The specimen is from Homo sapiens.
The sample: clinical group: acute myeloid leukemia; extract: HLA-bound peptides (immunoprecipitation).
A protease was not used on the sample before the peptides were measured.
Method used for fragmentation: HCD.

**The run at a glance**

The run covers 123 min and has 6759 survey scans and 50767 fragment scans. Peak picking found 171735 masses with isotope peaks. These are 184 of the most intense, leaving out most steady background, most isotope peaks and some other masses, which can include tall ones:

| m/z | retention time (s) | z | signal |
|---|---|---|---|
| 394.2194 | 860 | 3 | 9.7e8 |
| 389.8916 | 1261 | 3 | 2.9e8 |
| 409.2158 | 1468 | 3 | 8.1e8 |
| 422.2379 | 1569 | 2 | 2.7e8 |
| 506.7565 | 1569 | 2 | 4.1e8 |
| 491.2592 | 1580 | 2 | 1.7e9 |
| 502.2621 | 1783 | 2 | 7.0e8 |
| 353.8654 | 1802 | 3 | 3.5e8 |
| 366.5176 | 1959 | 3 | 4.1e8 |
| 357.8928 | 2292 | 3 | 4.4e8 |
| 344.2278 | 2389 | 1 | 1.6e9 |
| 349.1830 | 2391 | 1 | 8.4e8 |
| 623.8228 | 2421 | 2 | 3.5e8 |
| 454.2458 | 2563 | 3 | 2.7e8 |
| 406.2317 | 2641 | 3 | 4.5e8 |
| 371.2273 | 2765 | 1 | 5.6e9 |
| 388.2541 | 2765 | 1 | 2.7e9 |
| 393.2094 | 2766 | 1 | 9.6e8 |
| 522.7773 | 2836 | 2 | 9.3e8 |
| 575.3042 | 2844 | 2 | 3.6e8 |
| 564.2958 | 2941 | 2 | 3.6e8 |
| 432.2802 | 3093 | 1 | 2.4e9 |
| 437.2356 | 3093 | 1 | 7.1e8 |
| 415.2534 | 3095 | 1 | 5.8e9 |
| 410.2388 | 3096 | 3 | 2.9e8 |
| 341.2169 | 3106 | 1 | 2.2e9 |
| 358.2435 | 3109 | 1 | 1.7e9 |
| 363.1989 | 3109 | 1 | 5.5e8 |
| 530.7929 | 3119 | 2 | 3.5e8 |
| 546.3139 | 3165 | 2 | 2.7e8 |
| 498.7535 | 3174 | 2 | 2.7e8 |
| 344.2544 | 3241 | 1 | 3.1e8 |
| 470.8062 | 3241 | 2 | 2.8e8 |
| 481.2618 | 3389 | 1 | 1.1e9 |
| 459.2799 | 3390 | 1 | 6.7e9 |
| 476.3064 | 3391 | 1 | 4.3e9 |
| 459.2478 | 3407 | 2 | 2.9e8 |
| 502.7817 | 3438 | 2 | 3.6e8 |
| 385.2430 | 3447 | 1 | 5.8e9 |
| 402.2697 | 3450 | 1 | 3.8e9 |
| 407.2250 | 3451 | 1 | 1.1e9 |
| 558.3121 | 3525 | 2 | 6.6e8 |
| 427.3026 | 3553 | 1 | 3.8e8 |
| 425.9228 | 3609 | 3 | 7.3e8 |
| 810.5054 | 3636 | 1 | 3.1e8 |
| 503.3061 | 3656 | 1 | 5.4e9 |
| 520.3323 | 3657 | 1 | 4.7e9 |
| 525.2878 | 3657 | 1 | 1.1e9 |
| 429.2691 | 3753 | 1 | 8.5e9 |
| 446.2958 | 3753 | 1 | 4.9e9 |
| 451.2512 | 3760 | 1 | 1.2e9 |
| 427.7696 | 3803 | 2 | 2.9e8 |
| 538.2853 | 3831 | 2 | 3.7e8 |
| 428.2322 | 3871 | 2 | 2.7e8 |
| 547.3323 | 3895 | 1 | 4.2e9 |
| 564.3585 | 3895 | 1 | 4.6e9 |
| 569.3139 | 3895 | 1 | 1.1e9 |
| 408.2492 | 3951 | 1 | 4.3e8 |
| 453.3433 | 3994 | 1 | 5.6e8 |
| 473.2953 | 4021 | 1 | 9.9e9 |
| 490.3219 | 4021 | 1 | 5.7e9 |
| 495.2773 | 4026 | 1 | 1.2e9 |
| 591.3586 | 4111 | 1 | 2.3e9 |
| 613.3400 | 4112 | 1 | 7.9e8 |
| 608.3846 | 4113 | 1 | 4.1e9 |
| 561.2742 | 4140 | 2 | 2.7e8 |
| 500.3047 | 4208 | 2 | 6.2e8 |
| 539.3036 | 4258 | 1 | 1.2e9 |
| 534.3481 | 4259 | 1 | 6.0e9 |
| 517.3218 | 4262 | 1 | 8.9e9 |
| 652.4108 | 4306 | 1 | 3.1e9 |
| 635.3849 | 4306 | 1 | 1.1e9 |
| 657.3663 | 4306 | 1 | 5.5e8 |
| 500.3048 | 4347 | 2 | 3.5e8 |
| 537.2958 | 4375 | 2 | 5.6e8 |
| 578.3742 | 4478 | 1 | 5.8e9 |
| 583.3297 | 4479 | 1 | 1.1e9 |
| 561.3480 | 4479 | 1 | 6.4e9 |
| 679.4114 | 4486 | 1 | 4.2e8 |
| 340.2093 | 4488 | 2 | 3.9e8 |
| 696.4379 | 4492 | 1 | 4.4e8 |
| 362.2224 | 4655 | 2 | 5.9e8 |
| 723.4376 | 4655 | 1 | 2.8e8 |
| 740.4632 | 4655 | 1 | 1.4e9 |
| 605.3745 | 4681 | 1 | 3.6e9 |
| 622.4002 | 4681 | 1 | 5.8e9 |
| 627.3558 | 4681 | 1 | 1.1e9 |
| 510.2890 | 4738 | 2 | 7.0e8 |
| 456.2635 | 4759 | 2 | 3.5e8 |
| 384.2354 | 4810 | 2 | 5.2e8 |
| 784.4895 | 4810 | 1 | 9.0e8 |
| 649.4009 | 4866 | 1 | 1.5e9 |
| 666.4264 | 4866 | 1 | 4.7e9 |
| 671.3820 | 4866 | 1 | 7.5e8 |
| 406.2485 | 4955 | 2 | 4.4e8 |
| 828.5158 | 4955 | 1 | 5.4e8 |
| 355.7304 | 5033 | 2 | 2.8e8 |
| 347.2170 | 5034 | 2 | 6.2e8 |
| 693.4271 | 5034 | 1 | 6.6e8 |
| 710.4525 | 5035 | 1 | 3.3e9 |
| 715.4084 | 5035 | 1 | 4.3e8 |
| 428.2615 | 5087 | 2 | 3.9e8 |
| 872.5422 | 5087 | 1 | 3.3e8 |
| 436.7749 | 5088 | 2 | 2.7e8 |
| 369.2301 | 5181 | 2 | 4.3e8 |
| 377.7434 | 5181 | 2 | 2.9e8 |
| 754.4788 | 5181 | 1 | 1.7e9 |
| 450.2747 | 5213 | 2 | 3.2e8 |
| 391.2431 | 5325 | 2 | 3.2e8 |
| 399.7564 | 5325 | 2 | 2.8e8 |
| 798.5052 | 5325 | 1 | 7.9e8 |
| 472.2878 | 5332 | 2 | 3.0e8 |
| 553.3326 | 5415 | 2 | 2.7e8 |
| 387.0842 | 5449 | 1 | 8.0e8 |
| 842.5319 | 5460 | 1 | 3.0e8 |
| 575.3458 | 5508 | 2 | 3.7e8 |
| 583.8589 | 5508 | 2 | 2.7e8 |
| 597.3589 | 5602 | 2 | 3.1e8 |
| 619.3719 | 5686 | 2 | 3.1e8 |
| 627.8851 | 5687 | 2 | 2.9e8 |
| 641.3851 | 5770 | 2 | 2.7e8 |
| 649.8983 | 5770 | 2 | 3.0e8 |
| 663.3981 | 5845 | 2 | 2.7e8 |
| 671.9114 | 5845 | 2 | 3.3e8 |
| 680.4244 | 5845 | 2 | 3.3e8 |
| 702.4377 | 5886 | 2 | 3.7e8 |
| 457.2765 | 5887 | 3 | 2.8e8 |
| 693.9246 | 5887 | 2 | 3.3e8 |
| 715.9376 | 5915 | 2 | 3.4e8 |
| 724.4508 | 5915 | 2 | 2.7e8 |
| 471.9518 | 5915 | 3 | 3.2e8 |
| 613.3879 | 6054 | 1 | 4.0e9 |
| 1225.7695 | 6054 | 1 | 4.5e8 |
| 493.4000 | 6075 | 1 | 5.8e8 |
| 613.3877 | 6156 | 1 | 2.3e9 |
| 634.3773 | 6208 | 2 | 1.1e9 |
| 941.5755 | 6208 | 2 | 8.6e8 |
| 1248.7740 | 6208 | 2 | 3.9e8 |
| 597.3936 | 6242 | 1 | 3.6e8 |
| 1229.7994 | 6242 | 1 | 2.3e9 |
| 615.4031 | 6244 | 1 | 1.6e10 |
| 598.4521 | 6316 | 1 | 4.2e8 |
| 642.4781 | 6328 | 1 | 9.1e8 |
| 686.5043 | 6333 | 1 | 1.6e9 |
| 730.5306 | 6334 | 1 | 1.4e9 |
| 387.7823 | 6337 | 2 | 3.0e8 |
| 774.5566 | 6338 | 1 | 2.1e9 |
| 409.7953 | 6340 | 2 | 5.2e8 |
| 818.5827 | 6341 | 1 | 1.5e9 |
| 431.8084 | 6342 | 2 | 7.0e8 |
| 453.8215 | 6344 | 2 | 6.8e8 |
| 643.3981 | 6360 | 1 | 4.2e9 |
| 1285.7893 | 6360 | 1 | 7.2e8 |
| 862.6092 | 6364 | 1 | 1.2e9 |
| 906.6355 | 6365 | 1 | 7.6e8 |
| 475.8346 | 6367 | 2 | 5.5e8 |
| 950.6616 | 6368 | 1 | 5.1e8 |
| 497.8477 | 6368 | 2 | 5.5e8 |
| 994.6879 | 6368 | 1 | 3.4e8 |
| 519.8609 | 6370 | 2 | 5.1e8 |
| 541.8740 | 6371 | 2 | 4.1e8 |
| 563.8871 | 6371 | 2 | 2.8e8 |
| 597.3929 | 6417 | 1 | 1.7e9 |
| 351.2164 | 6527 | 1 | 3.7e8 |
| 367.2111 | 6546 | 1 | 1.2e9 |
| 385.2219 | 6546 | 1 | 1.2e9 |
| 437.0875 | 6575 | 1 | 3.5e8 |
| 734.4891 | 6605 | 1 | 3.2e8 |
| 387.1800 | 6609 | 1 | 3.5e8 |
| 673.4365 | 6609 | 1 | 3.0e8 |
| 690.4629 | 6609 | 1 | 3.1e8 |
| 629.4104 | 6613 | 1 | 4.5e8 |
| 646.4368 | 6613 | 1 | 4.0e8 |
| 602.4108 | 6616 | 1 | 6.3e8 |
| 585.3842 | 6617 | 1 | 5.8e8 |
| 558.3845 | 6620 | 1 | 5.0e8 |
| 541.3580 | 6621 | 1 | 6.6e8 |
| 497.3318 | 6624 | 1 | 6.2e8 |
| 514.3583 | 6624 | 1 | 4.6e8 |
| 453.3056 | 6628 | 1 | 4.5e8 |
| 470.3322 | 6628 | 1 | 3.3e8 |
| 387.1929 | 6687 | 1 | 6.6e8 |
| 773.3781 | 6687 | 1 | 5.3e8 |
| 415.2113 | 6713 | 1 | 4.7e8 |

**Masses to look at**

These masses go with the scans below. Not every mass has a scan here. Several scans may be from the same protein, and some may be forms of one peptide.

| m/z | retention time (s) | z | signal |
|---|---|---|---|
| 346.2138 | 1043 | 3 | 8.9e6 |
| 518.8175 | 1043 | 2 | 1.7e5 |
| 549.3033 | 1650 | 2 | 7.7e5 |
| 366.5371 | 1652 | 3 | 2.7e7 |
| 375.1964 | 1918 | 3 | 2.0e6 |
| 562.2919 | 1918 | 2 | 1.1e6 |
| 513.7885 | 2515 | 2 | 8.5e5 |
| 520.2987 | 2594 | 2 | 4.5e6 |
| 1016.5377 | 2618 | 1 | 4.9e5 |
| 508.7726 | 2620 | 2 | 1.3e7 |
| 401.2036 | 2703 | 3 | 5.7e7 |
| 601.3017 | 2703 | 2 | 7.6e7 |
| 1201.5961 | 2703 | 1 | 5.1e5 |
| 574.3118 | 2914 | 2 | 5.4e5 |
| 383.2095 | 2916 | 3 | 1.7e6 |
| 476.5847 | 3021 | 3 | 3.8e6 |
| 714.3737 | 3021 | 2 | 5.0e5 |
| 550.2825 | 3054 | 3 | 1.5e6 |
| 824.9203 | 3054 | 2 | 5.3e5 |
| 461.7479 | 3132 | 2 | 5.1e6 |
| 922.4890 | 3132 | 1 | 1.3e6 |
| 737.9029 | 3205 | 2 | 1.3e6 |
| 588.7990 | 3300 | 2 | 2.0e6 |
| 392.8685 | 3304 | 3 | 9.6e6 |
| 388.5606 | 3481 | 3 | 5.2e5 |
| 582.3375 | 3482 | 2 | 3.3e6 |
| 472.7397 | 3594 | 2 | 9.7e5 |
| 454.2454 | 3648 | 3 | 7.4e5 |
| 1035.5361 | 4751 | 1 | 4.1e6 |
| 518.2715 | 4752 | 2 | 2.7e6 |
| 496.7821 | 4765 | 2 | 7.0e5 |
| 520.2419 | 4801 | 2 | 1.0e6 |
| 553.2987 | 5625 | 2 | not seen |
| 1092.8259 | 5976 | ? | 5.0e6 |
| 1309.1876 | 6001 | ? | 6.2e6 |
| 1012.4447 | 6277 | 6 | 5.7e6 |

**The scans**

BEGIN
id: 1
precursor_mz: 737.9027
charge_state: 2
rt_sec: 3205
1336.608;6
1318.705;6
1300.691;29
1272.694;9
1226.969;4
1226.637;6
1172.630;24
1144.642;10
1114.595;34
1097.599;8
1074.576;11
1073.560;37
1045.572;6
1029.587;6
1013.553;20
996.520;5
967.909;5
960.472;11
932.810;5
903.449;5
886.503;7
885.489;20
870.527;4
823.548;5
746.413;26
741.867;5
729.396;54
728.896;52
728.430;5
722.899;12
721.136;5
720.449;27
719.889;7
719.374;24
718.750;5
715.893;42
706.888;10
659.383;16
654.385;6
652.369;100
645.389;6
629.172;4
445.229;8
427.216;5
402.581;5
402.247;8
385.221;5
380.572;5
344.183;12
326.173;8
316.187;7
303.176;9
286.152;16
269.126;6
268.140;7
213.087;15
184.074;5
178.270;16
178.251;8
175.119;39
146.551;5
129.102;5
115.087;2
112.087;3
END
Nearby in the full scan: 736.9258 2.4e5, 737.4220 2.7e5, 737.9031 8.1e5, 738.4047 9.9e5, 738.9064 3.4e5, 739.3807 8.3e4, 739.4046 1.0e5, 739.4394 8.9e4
Ions assigned: 729.40 (b6) | 728.90 (prec-H2O^2+) | 175.12 (y1) | 1073.56 (b10) | 1114.60 (y10-NH3) | 1300.69 (b12) | 746.41 (y7) | 1172.63 (b11) | 1013.55 (y9-NH3) | 885.49 (y8-NH3) | 659.38 (y6) | 286.15 (y2-NH3) | 213.09 (b2-H2O) | 344.18 (b3) | 960.47 (b9) | 1272.69 (a12) | 303.18 (y2) | 445.23 (b4) | 326.17 (b3-H2O) | 402.25 (y3) | 316.19 (a3) | 427.22 (b4-H2O) | 903.45 (b8) | 385.22 (y3-NH3) | 112.09 (immonium R-NH3)
Best match: (ac)-TSLTQRSSGLVQR
How sure: near certain, 99%
From: Golgi phosphoprotein 3 (GOLPH3, Q9H4A6)

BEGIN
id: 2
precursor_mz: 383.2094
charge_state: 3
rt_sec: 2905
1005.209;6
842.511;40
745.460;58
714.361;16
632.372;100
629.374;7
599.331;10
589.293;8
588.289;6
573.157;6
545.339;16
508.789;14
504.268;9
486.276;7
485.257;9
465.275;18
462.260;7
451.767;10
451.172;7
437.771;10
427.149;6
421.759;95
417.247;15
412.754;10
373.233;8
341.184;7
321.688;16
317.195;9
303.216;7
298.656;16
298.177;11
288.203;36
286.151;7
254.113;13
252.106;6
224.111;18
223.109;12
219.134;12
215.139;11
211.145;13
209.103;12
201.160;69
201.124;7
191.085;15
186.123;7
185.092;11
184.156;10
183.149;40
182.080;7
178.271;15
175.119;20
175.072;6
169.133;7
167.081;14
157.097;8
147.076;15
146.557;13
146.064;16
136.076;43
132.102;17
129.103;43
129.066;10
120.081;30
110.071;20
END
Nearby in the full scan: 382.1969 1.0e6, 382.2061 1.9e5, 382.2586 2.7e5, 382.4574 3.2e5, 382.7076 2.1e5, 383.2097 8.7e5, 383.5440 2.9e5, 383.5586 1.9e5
Ions assigned: 632.37 (y5) | 421.76 (y7^2+) | 745.46 (y6) | 842.51 (y7) | 183.15 (int. PL-CO) | 288.20 (y2) | 175.12 (y1) | 465.28 (y8^2+) | 545.34 (y4) | 191.09 (a2) | 417.25 (y3) | 147.08 (int. SS-CO) | 508.79 (y9^2+) | 167.08 (int. SP-H2O) | 211.15 (int. PL) | 298.18 (int. SPL) | 185.09 (int. SP) | 412.75 (y7-H2O^2+) | 373.23 (y6^2+) | 157.10 (int. SP-CO) | 201.12 (int. LS) | 175.07 (int. SS)
Best match: MSSPLSKELR
How sure: near certain, 99%
From: Large ribosomal subunit protein uL24 (RPL26, P61254) (or a close relative)

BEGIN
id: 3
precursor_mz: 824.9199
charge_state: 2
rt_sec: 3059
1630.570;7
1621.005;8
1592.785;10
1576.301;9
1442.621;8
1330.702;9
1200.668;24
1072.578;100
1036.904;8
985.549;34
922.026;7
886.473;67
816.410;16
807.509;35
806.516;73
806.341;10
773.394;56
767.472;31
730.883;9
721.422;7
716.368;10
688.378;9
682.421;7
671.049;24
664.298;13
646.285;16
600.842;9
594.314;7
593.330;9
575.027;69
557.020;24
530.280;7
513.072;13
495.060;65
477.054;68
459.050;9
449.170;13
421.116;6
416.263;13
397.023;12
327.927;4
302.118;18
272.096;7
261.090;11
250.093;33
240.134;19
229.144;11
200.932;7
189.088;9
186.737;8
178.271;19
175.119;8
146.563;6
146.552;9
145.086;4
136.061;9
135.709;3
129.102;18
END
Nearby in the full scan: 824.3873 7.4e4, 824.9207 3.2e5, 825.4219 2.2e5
Ions assigned: 1072.58 (y10) | 886.47 (y8) | 773.39 (y7) | 985.55 (y9) | 1200.67 (y11) | 302.12 (b3-H2O) | 646.29 (b6-H2O) | 816.41 (prec-NH3^2+) | 449.17 (b4) | 416.26 (y3) | 664.30 (b6) | 716.37 (y6) | 730.88 (y13^2+) | 600.84 (y11^2+) | 189.09 (b2) | 175.12 (y1)
Best match: STMEKSVLGGQDQLR
How sure: near certain, 99%
From: WD repeat-containing protein 18 (WDR18, Q9BV38)

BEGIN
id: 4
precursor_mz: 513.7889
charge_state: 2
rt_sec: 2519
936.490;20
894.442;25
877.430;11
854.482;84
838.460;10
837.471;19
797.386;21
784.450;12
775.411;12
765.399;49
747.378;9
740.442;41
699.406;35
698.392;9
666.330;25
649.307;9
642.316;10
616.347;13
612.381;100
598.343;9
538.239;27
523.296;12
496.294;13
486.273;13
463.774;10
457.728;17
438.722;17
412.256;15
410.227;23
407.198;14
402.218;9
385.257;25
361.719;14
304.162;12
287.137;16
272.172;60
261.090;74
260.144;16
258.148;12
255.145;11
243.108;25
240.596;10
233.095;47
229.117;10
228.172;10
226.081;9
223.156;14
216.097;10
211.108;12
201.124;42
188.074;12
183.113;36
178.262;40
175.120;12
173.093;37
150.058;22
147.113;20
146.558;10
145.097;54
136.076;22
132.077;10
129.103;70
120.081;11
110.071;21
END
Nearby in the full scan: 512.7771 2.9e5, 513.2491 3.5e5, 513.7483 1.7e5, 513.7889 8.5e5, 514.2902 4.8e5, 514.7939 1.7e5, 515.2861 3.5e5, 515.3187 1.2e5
Ions assigned: 612.38 (y5) | 854.48 (y7) | 272.17 (y2) | 145.10 (a2) | 740.44 (y6) | 173.09 (b2) | 385.26 (y3) | 837.47 (y7-NH3) | 287.14 (b3) | 496.29 (y4-NH3) | 175.12 (y1) | 255.15 (y2-NH3) | 642.32 (b6)
Best match: TANQVQIPR
How sure: near certain, 99%
From: Lysosome-associated membrane glycoprotein 5 (LAMP5, Q9UJQ1)
Another precursor seems to contribute: MEVKMKEM/2 at m/z 513.24, with 150.06 (y1) | 261.09 (b2) | 407.20 (y3) | 538.24 (y4) | 666.33 (y5) | 765.40 (y6) | 894.44 (y7)

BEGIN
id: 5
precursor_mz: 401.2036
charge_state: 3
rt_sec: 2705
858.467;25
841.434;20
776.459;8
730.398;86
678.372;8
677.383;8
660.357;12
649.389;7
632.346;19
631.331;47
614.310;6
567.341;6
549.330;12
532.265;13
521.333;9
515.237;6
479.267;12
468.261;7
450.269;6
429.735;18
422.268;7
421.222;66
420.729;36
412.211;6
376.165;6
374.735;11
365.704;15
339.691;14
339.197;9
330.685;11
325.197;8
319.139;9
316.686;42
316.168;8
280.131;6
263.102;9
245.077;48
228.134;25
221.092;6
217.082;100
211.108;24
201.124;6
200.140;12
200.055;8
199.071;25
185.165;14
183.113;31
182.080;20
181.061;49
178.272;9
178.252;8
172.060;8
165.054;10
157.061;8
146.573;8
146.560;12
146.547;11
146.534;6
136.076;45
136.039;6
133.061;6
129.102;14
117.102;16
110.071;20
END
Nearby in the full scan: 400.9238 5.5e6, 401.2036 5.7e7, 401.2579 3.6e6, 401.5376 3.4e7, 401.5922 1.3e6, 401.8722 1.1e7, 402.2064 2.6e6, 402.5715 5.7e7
Ions assigned: 217.08 (a2) | 730.40 (y6) | 421.22 (y7-NH3^2+) | 245.08 (b2) | 631.33 (y5) | 136.08 (immonium Y) | 228.13 (int. VQ) | 858.47 (y7) | 182.08 (y1) | 841.43 (y7-NH3) | 110.07 (immonium H) | 429.74 (y7^2+) | 365.70 (y6^2+) | 532.27 (y4) | 200.14 (int. VQ-CO) | 479.27 (y8^2+) | 319.14 (y2) | 316.17 (y5^2+) | 376.17 (y3) | 614.31 (y5-NH3) | 515.24 (y4-NH3)
Best match: DEVQVVRGHY
How sure: near certain, 99%
From: Large ribosomal subunit protein uL24 (RPL26, P61254) (or a close relative)

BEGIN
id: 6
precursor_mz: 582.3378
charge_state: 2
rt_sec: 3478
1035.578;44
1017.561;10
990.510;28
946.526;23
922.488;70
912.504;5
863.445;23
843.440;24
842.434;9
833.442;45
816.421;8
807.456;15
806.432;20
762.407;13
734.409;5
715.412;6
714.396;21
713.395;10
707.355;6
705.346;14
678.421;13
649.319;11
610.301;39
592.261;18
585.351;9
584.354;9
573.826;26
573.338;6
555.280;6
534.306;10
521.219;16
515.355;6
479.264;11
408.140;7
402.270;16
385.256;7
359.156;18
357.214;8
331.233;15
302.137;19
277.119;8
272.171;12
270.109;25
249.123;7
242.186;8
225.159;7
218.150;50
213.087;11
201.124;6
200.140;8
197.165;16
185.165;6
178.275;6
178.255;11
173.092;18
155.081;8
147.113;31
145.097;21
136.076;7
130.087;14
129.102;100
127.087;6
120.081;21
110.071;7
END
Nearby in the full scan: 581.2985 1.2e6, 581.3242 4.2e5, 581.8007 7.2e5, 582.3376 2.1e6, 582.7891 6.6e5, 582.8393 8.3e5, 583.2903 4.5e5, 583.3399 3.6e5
Ions assigned: 129.10 (y1-H2O) | 922.49 (y8) | 218.15 (y2) | 833.44 (b7) | 1035.58 (y9) | 147.11 (y1) | 573.83 (prec-NH3^2+) | 946.53 (b8) | 402.27 (y4) | 807.46 (y7) | 331.23 (y3) | 130.09 (y1-NH3) | 678.42 (y6) | 762.41 (b6) | 649.32 (b5) | 1017.56 (b9) | 357.21 (b3) | 242.19 (b2) | 200.14 (y2-H2O) | 816.42 (b7-NH3) | 408.14 (int. DEY) | 225.16 (b2-NH3) | 136.08 (immonium Y) | 515.36 (y5) | 201.12 (y2-NH3) | 573.34 (prec-H2O^2+) | 734.41 (a6)
Best match: KLDEYIAIAK
How sure: near certain, 99%
From: REST corepressor 1 (RCOR1, Q9UKL0) (or a close relative)
Another precursor seems to contribute: TAFEEAQLPR/2 at m/z 581.30, with 173.09 (b2) | 272.17 (y2) | 385.26 (y3) | 584.35 (y5) | 713.40 (y6) | 842.43 (y7)

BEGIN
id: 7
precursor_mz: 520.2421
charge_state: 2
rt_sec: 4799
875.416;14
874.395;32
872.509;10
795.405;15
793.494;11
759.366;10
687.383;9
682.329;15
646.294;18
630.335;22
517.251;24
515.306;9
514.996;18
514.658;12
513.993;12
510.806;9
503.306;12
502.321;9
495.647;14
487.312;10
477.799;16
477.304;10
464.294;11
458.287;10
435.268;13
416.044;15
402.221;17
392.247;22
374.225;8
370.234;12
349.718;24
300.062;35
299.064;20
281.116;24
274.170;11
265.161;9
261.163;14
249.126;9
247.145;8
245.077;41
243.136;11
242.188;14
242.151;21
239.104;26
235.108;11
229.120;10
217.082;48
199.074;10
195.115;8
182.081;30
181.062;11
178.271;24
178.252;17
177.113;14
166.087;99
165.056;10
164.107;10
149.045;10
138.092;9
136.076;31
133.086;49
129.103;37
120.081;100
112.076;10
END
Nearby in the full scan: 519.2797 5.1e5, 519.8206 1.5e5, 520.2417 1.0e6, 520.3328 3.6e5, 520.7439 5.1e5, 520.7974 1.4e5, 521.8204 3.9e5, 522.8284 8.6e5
Ions assigned: 120.08 (immonium F) | 166.09 (y1) | 217.08 (a2) | 245.08 (b2) | 874.40 (b8) | 281.12 (y2) | 646.29 (b6) | 795.41 (y7) | 682.33 (y6) | 759.37 (b7)
Best match: DEIKGCLDF
How sure: near certain, 99%
From: Threonine--tRNA ligase 1, cytoplasmic (TARS1, P26639)

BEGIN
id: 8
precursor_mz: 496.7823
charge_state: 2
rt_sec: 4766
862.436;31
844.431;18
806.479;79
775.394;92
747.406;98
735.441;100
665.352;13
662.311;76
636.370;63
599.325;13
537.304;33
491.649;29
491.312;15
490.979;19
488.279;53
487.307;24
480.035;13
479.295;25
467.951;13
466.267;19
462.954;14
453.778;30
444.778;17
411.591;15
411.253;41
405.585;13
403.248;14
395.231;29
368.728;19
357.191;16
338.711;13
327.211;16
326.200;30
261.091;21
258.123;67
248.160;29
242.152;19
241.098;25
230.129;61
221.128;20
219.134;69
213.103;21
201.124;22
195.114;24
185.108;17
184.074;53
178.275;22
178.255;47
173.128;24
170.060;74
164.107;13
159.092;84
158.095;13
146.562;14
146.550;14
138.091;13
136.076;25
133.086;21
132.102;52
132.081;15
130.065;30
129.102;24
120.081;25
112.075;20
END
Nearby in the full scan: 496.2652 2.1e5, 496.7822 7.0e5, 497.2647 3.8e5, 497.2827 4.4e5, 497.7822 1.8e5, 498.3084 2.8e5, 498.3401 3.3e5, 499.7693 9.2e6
Ions assigned: 735.44 (y7) | 159.09 (immonium W) | 806.48 (y8) | 258.12 (b2) | 636.37 (y6) | 230.13 (a2) | 537.30 (y5) | 395.23 (y3) | 248.16 (y2) | 120.08 (immonium F) | 129.10 (y1-H2O) | 242.15 (int. VAA) | 466.27 (y4) | 357.19 (b3)
Best match: WAVVAAFTK
How sure: near certain, 99%
From: Golgi phosphoprotein 3 (GOLPH3, Q9H4A6)

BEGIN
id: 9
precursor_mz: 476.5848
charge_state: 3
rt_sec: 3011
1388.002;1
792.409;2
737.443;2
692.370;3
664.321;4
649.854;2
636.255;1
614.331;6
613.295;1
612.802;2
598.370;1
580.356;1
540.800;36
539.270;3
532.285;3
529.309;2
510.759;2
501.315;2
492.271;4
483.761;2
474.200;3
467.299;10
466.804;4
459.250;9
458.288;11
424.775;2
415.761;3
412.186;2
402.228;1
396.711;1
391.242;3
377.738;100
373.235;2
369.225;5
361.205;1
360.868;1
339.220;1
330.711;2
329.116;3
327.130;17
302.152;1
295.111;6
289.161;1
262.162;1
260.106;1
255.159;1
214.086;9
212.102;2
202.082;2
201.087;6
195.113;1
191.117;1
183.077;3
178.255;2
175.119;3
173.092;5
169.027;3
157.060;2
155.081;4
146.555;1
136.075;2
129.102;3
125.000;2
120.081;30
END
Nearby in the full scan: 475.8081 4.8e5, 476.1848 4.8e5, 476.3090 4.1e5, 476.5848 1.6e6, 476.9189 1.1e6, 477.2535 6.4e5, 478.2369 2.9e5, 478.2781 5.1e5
Ions assigned: 377.74 (y6^2+) | 540.80 (y9^2+) | 120.08 (immonium F) | 327.13 (int. PND) | 614.33 (y10^2+) | 201.09 (b2) | 173.09 (a2) | 369.23 (y6-NH3^2+) | 492.27 (y8^2+) | 474.20 (int. FPND) | 175.12 (y1) | 532.29 (y9-NH3^2+) | 183.08 (b2-H2O) | 212.10 (int. PN) | 501.32 (y4) | 737.44 (y6-NH3) | 649.85 (y11^2+) | 483.76 (y8-NH3^2+) | 580.36 (int. PRVIN) | 361.21 (y9^3+ M+1) | 289.16 (y2) | 360.87 (y9^3+)
Best match: EAFPNDPRVINR
How sure: near certain, 99%
From: Protein TASOR (TASOR, Q9UK61)

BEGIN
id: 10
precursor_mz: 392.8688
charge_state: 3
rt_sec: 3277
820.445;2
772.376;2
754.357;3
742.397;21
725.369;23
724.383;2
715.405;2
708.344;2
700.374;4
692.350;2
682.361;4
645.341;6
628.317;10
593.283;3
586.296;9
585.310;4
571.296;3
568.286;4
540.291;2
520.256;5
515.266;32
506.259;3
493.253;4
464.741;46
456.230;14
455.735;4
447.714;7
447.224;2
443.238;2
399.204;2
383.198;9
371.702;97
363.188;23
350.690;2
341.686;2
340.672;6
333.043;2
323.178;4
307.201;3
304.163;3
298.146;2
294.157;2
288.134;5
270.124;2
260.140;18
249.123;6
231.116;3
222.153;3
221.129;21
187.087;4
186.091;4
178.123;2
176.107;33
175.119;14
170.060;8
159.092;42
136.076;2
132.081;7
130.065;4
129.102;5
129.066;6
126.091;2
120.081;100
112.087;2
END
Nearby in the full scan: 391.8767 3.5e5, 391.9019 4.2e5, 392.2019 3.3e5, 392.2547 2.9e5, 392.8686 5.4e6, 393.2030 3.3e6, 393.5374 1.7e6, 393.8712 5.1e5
Ions assigned: 120.08 (immonium F) | 371.70 (y6^2+) | 464.74 (y7^2+) | 159.09 (immonium W) | 515.27 (y8^2+) | 363.19 (y6-NH3^2+) | 725.37 (y6-NH3) | 221.13 (a2) | 742.40 (y6) | 260.14 (int. TW-CO) | 175.12 (y1) | 456.23 (y7-NH3^2+) | 628.32 (y5-NH3) | 645.34 (y5) | 249.12 (b2) | 288.13 (int. TW) | 323.18 (y5^2+) | 455.74 (y7-H2O^2+) | 568.29 (int. PGQRE) | 506.26 (y8-H2O^2+) | 571.30 (y4-NH3) | 304.16 (y2) | 231.12 (b2-H2O) | 270.12 (int. TW-H2O) | 724.38 (y6-H2O) | 112.09 (immonium R-NH3) | 443.24 (y3-NH3)
Best match: FTWPGQRER
How sure: near certain, 99%
From: WD repeat-containing protein 18 (WDR18, Q9BV38)

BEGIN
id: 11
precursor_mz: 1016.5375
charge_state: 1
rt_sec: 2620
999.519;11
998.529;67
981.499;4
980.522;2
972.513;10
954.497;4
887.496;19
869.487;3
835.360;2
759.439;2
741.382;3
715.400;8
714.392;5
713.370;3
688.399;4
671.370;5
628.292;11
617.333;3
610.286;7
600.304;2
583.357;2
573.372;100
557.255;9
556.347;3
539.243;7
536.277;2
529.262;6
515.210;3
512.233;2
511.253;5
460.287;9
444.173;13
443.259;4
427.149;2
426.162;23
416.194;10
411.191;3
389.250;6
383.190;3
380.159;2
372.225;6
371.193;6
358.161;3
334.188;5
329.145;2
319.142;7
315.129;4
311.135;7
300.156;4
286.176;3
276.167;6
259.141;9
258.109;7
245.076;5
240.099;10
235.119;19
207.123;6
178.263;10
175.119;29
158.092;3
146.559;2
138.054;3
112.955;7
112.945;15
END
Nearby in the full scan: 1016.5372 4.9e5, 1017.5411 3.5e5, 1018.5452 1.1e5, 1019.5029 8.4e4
Ions assigned: 573.37 (y5) | 998.53 (prec-H2O) | 175.12 (y1) | 426.16 (b4-H2O) | 887.50 (y8) | 444.17 (b4) | 999.52 (prec-NH3) | 628.29 (b6) | 460.29 (y4) | 557.26 (b5) | 610.29 (b6-H2O) | 258.11 (b2) | 539.24 (b5-H2O) | 389.25 (y3) | 529.26 (a5) | 371.19 (int. ADIA) | 276.17 (y2) | 671.37 (y6-NH3) | 443.26 (y4-NH3) | 300.16 (int. ADI) | 688.40 (y6) | 315.13 (int. QAD) | 741.38 (b7) | 556.35 (y5-NH3) | 286.18 (int. ALT) | 869.49 (y8-H2O) | 427.15 (b4-NH3) | 600.30 (a6) | 759.44 (y7) | 329.15 (b3)
Best match: EQADIALTR
How sure: near certain, 99%
From: Lysosome-associated membrane glycoprotein 5 (LAMP5, Q9UJQ1)

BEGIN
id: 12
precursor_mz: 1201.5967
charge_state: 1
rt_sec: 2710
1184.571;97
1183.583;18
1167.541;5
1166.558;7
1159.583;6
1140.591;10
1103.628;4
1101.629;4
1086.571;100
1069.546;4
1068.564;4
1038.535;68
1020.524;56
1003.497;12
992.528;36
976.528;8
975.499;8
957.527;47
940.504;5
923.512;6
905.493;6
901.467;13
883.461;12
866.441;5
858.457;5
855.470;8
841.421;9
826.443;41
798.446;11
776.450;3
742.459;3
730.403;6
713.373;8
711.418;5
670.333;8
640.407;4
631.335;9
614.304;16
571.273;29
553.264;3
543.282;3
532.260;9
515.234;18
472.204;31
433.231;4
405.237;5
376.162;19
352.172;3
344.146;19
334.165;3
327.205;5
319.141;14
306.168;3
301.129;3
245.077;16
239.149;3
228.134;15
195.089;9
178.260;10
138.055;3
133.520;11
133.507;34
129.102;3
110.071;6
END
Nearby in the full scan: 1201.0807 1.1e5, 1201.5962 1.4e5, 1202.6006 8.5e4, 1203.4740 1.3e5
The same neutral mass as scan 5, at another charge and at about the same time. The peaks in common include scan 5's b2, y2, y3, y4, y5, y6 and y7.
Ions assigned: 1086.57 (y9) | 1184.57 (prec-NH3) | 1020.52 (b9) | 957.53 (y8) | 826.44 (b7) | 992.53 (a9) | 472.20 (b4) | 571.27 (b5) | 344.15 (b3) | 376.16 (y3) | 1183.58 (prec-H2O) | 245.08 (b2) | 614.30 (y5-NH3) | 228.13 (int. VQ) | 319.14 (y2) | 883.46 (b8) | 1003.50 (b9-NH3) | 798.45 (a7) | 631.34 (y5) | 532.26 (y4) | 195.09 (int. GH) | 713.37 (y6-NH3) | 670.33 (b6) | 855.47 (a8) | 730.40 (y6) | 110.07 (immonium H) | 940.50 (y8-NH3) | 858.46 (y7) | 327.21 (int. VQV) | 866.44 (b8-NH3) | 1068.56 (y9-H2O) | 1069.55 (y9-NH3) | 553.26 (b5-H2O) | 301.13 (y2-H2O)
Best match: DEVQVVRGHY
How sure: near certain, 99%
From: Large ribosomal subunit protein uL24 (RPL26, P61254) (or a close relative)

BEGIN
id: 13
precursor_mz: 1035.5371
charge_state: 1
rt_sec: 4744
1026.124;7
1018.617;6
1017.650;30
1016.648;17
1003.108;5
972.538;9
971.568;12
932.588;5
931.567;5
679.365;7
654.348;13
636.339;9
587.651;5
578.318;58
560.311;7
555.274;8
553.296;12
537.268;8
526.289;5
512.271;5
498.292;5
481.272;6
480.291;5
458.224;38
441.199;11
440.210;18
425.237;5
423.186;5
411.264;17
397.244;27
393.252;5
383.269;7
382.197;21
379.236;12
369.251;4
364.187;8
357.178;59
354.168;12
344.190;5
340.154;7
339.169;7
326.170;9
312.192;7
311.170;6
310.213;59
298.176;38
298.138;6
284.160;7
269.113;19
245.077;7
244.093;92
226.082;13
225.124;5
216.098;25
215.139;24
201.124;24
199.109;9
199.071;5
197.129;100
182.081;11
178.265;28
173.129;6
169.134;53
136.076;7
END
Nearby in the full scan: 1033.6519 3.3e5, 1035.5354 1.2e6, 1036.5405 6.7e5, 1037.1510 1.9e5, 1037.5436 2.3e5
Ions assigned: 244.09 (b2) | 310.21 (int. PVL) | 357.18 (b3) | 578.32 (y5) | 458.22 (b4) | 298.18 (int. TPV) | 397.24 (int. PVLS) | 216.10 (a2) | 382.20 (y3) | 269.11 (y2) | 440.21 (b4-H2O) | 654.35 (b6) | 441.20 (b4-NH3) | 182.08 (y1) | 636.34 (b6-H2O) | 555.27 (b5) | 537.27 (b5-H2O) | 364.19 (y3-H2O) | 560.31 (y5-H2O) | 136.08 (immonium Y) | 679.37 (y6) | 312.19 (int. ITP)
Best match: NEITPVLSY
How sure: near certain, 99%
From: Reduced folate transporter (SLC19A1, P41440)

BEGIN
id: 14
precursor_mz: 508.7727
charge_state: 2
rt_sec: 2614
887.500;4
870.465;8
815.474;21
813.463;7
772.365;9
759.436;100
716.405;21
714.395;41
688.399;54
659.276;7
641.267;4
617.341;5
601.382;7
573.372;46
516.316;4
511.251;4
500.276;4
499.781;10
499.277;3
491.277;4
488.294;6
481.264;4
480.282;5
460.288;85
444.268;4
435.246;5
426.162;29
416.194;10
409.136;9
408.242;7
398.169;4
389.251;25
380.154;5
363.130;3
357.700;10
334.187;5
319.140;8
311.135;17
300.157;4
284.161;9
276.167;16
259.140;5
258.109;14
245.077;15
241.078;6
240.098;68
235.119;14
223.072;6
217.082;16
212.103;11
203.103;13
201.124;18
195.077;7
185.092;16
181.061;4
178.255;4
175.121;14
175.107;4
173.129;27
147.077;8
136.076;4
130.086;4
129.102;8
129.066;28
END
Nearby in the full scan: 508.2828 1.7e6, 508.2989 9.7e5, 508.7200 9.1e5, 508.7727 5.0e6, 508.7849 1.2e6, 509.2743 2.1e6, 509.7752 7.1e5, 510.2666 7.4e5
Same neutral mass as scan 11, at another charge and at about the same time. Recurring here: scan 11's y1, y2, y3, y4, y5, y6, y7 and y8.
Ions assigned: 759.44 (y7) | 460.29 (y4) | 240.10 (b2-H2O) | 688.40 (y6) | 573.37 (y5) | 426.16 (b4-H2O) | 389.25 (y3) | 311.14 (b3-H2O) | 276.17 (y2) | 175.12 (y1) | 258.11 (b2) | 870.47 (y8-NH3) | 435.25 (y8-H2O^2+) | 259.14 (y2-NH3) | 300.16 (int. ADI) | 887.50 (y8)
Best match: EQADIALTR
How sure: near certain, 99%
From: Lysosome-associated membrane glycoprotein 5 (LAMP5, Q9UJQ1)

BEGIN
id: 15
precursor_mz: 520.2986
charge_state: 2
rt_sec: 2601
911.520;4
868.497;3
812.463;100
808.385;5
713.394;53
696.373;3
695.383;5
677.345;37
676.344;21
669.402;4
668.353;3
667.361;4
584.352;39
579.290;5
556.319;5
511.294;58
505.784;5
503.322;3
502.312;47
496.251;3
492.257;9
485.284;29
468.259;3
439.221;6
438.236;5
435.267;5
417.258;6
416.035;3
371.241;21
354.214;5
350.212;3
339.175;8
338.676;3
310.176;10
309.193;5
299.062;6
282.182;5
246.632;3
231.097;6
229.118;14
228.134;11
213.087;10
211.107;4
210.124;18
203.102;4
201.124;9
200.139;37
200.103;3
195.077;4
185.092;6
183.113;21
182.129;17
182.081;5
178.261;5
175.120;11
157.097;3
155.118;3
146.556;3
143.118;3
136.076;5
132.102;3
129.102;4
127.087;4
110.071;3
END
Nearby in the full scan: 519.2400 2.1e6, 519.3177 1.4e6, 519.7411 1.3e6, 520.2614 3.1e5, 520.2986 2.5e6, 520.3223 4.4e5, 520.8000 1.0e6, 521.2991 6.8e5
Ions assigned: 812.46 (y7) | 511.29 (prec-H2O^2+) | 713.39 (y6) | 584.35 (y5) | 200.14 (a2) | 485.28 (y4) | 371.24 (y3) | 210.12 (b2-H2O) | 229.12 (int. VE) | 228.13 (b2) | 175.12 (y1) | 310.18 (b3-NH3) | 201.12 (int. VE-CO) | 439.22 (b4-NH3) | 309.19 (b3-H2O) | 438.24 (b4-H2O) | 354.21 (y3-NH3) | 695.38 (y6-H2O) | 211.11 (b2-NH3) | 468.26 (y4-NH3) | 696.37 (y6-NH3)
Best match: QVVEVNPVR
How sure: near certain, 99%
From: Prostaglandin E synthase 2 (PTGES2, Q9H7Z7)

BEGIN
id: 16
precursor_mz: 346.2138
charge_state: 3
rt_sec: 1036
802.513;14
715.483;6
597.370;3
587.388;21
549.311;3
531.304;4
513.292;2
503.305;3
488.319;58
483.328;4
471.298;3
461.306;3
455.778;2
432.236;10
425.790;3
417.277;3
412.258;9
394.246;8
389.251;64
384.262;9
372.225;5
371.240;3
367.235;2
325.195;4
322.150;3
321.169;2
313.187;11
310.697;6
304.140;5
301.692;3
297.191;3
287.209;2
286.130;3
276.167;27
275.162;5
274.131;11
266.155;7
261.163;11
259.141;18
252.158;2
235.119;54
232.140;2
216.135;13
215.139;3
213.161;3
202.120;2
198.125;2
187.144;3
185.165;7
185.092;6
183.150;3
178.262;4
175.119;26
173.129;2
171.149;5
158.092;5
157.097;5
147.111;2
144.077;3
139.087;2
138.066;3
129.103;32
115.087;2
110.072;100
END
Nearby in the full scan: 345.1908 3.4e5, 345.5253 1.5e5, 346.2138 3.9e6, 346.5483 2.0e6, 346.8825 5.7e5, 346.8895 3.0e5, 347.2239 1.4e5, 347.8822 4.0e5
Ions assigned: 110.07 (immonium H) | 389.25 (y3) | 488.32 (y4) | 235.12 (b2) | 276.17 (y2) | 175.12 (y1) | 587.39 (y5) | 259.14 (y2-NH3) | 802.51 (y7) | 216.14 (int. SK) | 313.19 (int. PSK) | 432.24 (b4-H2O) | 412.26 (int. PSKV) | 266.16 (b5-H2O^2+) | 185.17 (int. VI-CO) | 715.48 (y6) | 185.09 (int. PS) | 372.23 (y3-NH3) | 158.09 (y1-NH3) | 157.10 (int. PS-CO) | 275.16 (b5^2+) | 304.14 (b3-H2O) | 531.30 (b5-H2O) | 187.14 (int. IT-CO) | 322.15 (b3) | 371.24 (y3-H2O) | 215.14 (int. IT) | 549.31 (b5) | 213.16 (int. VI) | 198.13 (int. SK-H2O)
Best match: HPSKVVITR
How sure: near certain, 99%
From: Large ribosomal subunit protein uL24 (RPL26, P61254) (or a close relative)

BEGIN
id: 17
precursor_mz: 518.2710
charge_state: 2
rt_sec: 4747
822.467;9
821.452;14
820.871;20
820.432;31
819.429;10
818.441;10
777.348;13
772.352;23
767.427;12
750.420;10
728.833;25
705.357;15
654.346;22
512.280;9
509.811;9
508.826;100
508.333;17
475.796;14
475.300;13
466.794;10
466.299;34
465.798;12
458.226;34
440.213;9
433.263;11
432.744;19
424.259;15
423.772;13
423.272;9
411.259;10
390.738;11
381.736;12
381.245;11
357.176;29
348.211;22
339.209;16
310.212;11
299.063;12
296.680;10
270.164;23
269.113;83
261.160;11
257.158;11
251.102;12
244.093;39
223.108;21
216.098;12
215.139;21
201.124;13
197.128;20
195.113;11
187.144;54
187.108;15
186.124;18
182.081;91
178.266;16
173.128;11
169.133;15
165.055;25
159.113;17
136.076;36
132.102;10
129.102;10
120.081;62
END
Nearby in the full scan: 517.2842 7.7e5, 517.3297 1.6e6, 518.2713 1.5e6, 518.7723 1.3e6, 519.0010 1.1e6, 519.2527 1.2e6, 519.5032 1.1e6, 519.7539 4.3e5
Same neutral mass as scan 13, in a different charge state and at about the same time. Shared peaks include scan 13's b2, b3, b4, b6, y1 and y2.
Ions assigned: 182.08 (y1) | 269.11 (y2) | 244.09 (b2) | 136.08 (immonium Y) | 458.23 (b4) | 357.18 (b3) | 654.35 (b6) | 767.43 (b7) | 216.10 (a2) | 251.10 (y2-H2O) | 310.21 (int. PVL) | 411.26 (int. ITPV) | 440.21 (b4-H2O)
Best match: NEITPVLSY
How sure: near certain, 99%
From: Reduced folate transporter (SLC19A1, P41440)

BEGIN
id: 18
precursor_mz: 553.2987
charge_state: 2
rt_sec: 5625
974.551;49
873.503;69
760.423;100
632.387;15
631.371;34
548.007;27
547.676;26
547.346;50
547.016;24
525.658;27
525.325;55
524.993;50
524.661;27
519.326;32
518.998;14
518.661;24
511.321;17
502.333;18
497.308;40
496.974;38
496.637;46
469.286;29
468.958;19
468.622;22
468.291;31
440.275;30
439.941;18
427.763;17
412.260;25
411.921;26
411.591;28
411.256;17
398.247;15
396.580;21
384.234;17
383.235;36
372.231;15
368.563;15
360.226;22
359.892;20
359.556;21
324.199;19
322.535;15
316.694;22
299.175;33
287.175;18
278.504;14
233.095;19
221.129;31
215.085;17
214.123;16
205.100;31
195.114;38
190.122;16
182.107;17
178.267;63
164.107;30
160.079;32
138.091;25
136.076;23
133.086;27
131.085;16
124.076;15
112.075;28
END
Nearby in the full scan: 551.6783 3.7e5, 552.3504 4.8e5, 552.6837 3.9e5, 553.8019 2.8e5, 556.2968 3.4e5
Ions assigned: 760.42 (y6) | 873.50 (y7) | 974.55 (y8) | 631.37 (y5) | 205.10 (a2) | 233.10 (b2) | 502.33 (y4) | 215.09 (b2-H2O)
Best match: MTIEELLTR
How sure: near certain, 99%
From: Protein phosphatase 1G (PPM1G, O15355)

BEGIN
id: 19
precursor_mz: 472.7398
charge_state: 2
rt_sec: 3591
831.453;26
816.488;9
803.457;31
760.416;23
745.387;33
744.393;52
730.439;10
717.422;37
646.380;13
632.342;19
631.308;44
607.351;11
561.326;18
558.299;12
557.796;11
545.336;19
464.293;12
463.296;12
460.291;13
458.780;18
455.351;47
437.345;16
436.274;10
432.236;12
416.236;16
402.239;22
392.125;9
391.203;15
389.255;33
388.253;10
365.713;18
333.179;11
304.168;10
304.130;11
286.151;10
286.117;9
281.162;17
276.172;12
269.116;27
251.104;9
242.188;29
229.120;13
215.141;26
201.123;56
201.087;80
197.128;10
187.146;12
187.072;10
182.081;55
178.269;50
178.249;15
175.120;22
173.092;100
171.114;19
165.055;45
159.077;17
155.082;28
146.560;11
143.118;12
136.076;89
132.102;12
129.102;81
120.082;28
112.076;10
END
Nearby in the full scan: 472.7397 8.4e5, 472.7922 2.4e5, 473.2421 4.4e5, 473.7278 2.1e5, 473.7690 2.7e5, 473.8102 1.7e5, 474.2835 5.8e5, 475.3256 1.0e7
Ions assigned: 173.09 (a2) | 136.08 (immonium Y) | 201.09 (b2) | 182.08 (y1) | 744.39 (y6) | 631.31 (y5) | 745.39 (b7-H2O) | 389.26 (int. IKF) | 120.08 (immonium F) | 269.12 (y2) | 251.10 (y2-H2O)
Best match: AEIKFSSY
How sure: very likely, 95%
From: Prostaglandin E synthase 2 (PTGES2, Q9H7Z7)

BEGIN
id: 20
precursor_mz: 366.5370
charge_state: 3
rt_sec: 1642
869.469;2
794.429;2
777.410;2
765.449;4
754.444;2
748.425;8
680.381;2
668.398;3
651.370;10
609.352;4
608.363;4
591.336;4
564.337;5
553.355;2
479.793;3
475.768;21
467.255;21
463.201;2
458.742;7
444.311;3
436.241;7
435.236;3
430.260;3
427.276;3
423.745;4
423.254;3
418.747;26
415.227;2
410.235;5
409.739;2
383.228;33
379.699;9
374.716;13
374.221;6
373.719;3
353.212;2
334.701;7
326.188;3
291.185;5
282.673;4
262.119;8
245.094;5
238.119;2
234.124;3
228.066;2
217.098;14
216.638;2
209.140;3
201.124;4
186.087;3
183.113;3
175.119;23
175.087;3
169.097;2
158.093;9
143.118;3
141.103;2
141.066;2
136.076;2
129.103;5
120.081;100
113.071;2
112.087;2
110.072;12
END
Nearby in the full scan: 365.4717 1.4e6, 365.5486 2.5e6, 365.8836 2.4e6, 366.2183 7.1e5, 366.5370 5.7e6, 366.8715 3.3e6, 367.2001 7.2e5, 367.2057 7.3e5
Ions assigned: 120.08 (immonium F) | 383.23 (y6^2+) | 418.75 (y7^2+) | 175.12 (y1) | 475.77 (y8^2+) | 467.26 (y8-NH3^2+) | 374.72 (y6-NH3^2+) | 110.07 (immonium H) | 651.37 (y5-NH3) | 158.09 (y1-NH3) | 262.12 (b2) | 748.43 (y6-NH3) | 334.70 (y5^2+) | 374.22 (y6-H2O^2+) | 245.09 (b2-NH3) | 410.24 (y7-NH3^2+) | 291.19 (y4^2+) | 564.34 (y4-NH3) | 282.67 (y4-NH3^2+) | 591.34 (int. PSHIR) | 765.45 (y6) | 427.28 (y3-NH3) | 326.19 (y5-NH3^2+) | 668.40 (y5) | 234.12 (a2) | 435.24 (int. PSHI) | 186.09 (int. NA) | 409.74 (y7-H2O^2+) | 141.10 (int. AP-CO) | 112.09 (immonium R-NH3) | 169.10 (int. AP)
Best match: FNAPSHIRR
How sure: near certain, 99%
From: Large ribosomal subunit protein uL24 (RPL26, P61254)

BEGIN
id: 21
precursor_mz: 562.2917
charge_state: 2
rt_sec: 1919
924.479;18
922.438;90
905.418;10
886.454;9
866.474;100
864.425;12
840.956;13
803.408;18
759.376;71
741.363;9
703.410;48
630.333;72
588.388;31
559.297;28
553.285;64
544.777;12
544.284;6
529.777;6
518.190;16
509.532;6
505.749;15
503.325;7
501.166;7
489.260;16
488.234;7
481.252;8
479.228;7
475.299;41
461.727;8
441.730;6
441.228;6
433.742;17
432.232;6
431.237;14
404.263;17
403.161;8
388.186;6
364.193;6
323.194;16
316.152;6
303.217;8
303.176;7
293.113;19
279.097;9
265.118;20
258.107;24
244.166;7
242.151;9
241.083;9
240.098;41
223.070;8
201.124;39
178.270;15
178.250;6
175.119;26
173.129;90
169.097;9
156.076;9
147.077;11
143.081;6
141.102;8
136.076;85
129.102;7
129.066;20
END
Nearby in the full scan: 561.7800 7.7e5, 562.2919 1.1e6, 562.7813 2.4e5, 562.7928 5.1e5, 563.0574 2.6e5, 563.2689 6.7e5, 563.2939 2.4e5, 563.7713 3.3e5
Ions assigned: 866.47 (y7) | 136.08 (immonium Y) | 553.29 (prec-H2O^2+) | 703.41 (y6) | 475.30 (y4) | 240.10 (b2-H2O) | 588.39 (y5) | 175.12 (y1) | 258.11 (b2) | 404.26 (y3) | 433.74 (y7^2+) | 518.19 (b4-H2O) | 489.26 (y8-NH3^2+) | 279.10 (int. YD) | 241.08 (b2-NH3) | 303.22 (y2) | 403.16 (b3-H2O)
Best match: EQYDLATKR
How sure: near certain, 99%
From: Golgi phosphoprotein 3 (GOLPH3, Q9H4A6)
Another precursor seems to contribute: SLYEAQQQR/2 at m/z 561.78, with 201.12 (b2) | 303.18 (y2) | 431.24 (y3) | 559.30 (y4) | 630.33 (y5) | 759.38 (y6) | 922.44 (y7)

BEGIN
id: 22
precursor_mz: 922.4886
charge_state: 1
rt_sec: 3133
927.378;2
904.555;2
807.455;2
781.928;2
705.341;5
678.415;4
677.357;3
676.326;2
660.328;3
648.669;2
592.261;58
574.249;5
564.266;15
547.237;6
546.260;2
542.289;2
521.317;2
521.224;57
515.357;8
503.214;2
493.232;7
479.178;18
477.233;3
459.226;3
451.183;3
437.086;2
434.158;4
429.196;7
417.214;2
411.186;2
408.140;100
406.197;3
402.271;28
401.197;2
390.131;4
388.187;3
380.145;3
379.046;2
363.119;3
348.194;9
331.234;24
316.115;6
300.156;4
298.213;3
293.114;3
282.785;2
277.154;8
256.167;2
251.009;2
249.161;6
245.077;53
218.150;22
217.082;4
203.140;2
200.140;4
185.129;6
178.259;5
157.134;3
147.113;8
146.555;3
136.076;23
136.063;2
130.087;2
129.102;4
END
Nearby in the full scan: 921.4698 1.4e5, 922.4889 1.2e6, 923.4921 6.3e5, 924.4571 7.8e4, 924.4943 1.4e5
Against scan 6, the neutral mass is about 241.18 Da lighter. The peaks in common include scan 6's y1, y2, y3, y4, y5, y6 and y7. Shifted by that mass: scan 6's b5 to 408.14 (b3 here), b6 to 521.22 (b4 here), b7 to 592.26 (b5 here), b8 to 705.34 (b6 here).
Ions assigned: 408.14 (b3) | 592.26 (b5) | 521.22 (b4) | 245.08 (b2) | 402.27 (y4) | 331.23 (y3) | 136.08 (immonium Y) | 218.15 (y2) | 564.27 (a5) | 348.19 (int. YIA) | 147.11 (y1) | 515.36 (y5) | 277.15 (int. YI) | 493.23 (a4) | 185.13 (int. IA) | 249.16 (int. YI-CO) | 574.25 (b5-H2O) | 705.34 (b6) | 129.10 (y1-H2O) | 217.08 (a2) | 678.42 (y6) | 200.14 (y2-H2O) | 388.19 (int. EYI-H2O) | 293.11 (int. EY) | 477.23 (int. EYIA) | 157.13 (int. IA-CO) | 406.20 (int. EYI) | 298.21 (int. IAI) | 380.15 (a3) | 807.46 (y7) | 503.21 (b4-H2O) | 256.17 (int. AIA)
Best match: DEYIAIAK
How sure: near certain, 99%
From: REST corepressor 1 (RCOR1, Q9UKL0) (or a close relative)

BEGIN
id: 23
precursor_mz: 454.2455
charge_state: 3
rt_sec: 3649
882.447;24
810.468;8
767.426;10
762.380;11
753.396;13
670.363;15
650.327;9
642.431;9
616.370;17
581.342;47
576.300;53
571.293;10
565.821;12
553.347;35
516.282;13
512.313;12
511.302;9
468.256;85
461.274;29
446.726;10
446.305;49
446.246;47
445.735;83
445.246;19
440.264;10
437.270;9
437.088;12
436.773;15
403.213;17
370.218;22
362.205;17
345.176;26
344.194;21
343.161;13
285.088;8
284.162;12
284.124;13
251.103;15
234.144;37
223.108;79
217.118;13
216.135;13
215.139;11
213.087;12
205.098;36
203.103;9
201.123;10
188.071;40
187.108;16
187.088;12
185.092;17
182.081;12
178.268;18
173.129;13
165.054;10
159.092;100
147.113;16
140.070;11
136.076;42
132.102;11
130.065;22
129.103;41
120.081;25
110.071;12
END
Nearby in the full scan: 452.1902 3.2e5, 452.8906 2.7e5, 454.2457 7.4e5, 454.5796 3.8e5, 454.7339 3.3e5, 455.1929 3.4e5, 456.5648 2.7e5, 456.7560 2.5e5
Ions assigned: 159.09 (immonium W) | 468.26 (b4-H2O) | 576.30 (y5) | 581.34 (b5-H2O) | 129.10 (y1-H2O) | 234.14 (y2) | 461.27 (y4) | 345.18 (y3-NH3) | 882.45 (b7-H2O) | 344.19 (y3-H2O) | 362.21 (y3) | 147.11 (y1) | 516.28 (y8^2+) | 343.16 (int. DVQ) | 217.12 (y2-NH3) | 216.14 (y2-H2O) | 565.82 (y9^2+) | 213.09 (b2-H2O) | 762.38 (y6) | 767.43 (b6-H2O) | 203.10 (a2)
Best match: ETVRLWDVQSK
How sure: near certain, 99%
From: WD repeat-containing protein 18 (WDR18, Q9BV38)

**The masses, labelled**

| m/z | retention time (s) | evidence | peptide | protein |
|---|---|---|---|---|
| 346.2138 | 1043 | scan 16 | HPSKVVITR | RPL26 (or a close relative) |
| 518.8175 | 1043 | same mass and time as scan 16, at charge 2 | HPSKVVITR | RPL26 (or a close relative) |
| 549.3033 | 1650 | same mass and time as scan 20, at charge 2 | FNAPSHIRR | RPL26 |
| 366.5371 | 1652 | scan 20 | FNAPSHIRR | RPL26 |
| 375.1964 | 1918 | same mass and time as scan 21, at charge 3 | EQYDLATKR | GOLPH3 |
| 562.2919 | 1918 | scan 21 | EQYDLATKR | GOLPH3 |
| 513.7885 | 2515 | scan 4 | TANQVQIPR | LAMP5 |
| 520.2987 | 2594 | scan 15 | QVVEVNPVR | PTGES2 |
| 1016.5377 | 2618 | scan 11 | EQADIALTR | LAMP5 |
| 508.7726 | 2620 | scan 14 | EQADIALTR | LAMP5 |
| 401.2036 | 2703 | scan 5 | DEVQVVRGHY | RPL26 (or a close relative) |
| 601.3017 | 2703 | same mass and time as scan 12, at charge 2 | DEVQVVRGHY | RPL26 (or a close relative) |
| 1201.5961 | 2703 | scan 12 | DEVQVVRGHY | RPL26 (or a close relative) |
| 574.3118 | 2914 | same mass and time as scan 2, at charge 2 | MSSPLSKELR | RPL26 (or a close relative) |
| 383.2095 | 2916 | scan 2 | MSSPLSKELR | RPL26 (or a close relative) |
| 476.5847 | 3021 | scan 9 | EAFPNDPRVINR | TASOR |
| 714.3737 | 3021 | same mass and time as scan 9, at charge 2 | EAFPNDPRVINR | TASOR |
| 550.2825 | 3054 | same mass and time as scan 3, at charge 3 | STMEKSVLGGQDQLR | WDR18 |
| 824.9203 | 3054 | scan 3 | STMEKSVLGGQDQLR | WDR18 |
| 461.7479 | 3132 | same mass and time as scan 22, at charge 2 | DEYIAIAK | RCOR1 (or a close relative) |
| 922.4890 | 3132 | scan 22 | DEYIAIAK | RCOR1 (or a close relative) |
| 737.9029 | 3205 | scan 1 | (ac)-TSLTQRSSGLVQR | GOLPH3 |
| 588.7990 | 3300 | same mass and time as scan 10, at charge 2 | FTWPGQRER | WDR18 |
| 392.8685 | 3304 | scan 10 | FTWPGQRER | WDR18 |
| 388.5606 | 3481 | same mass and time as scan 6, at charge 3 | KLDEYIAIAK | RCOR1 (or a close relative) |
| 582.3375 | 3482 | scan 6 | KLDEYIAIAK | RCOR1 (or a close relative) |
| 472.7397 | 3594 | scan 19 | AEIKFSSY | PTGES2 |
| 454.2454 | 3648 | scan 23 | ETVRLWDVQSK | WDR18 |
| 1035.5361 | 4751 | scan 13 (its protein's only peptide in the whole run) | NEITPVLSY | SLC19A1 (rests on one peptide) |
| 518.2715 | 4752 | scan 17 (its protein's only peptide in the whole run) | NEITPVLSY | SLC19A1 (rests on one peptide) |
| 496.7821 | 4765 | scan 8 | WAVVAAFTK | GOLPH3 |
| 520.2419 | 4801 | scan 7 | DEIKGCLDF | TARS1 |
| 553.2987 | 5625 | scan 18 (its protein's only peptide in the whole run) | MTIEELLTR | PPM1G (rests on one peptide) |
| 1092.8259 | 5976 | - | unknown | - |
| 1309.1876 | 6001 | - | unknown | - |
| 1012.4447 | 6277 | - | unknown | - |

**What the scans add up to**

- Scans 1, 8 and 21: 3 peptides of Golgi phosphoprotein 3 (GOLPH3, Q9H4A6). These scans cover residues 2-14, 259-267 and 290-298 of its 298 residues.
- Scans 2, 5, 12, 16 and 20: 4 peptides of Large ribosomal subunit protein uL24 (RPL26, P61254). These scans cover residues 19-27, 30-39, 53-62 and 100-108 of its 145 residues. 3 of the peptides could also come from a close relative.
- Scans 3, 10 and 23: 3 peptides of WD repeat-containing protein 18 (WDR18, Q9BV38). These scans cover residues 245-253, 291-301 and 385-399 of its 432 residues.
- Scans 4, 11 and 14: 2 peptides of Lysosome-associated membrane glycoprotein 5 (LAMP5, Q9UJQ1). These scans cover residues 83-91 and 263-271 of its 280 residues.
- Scans 6 and 22: 2 peptides of REST corepressor 1 (RCOR1, Q9UKL0). These scans cover residues 148-157 of its 485 residues. Each could also come from a close relative.
- Scans 15 and 19: 2 peptides of Prostaglandin E synthase 2 (PTGES2, Q9H7Z7). These scans cover residues 128-136 and 138-145 of its 377 residues.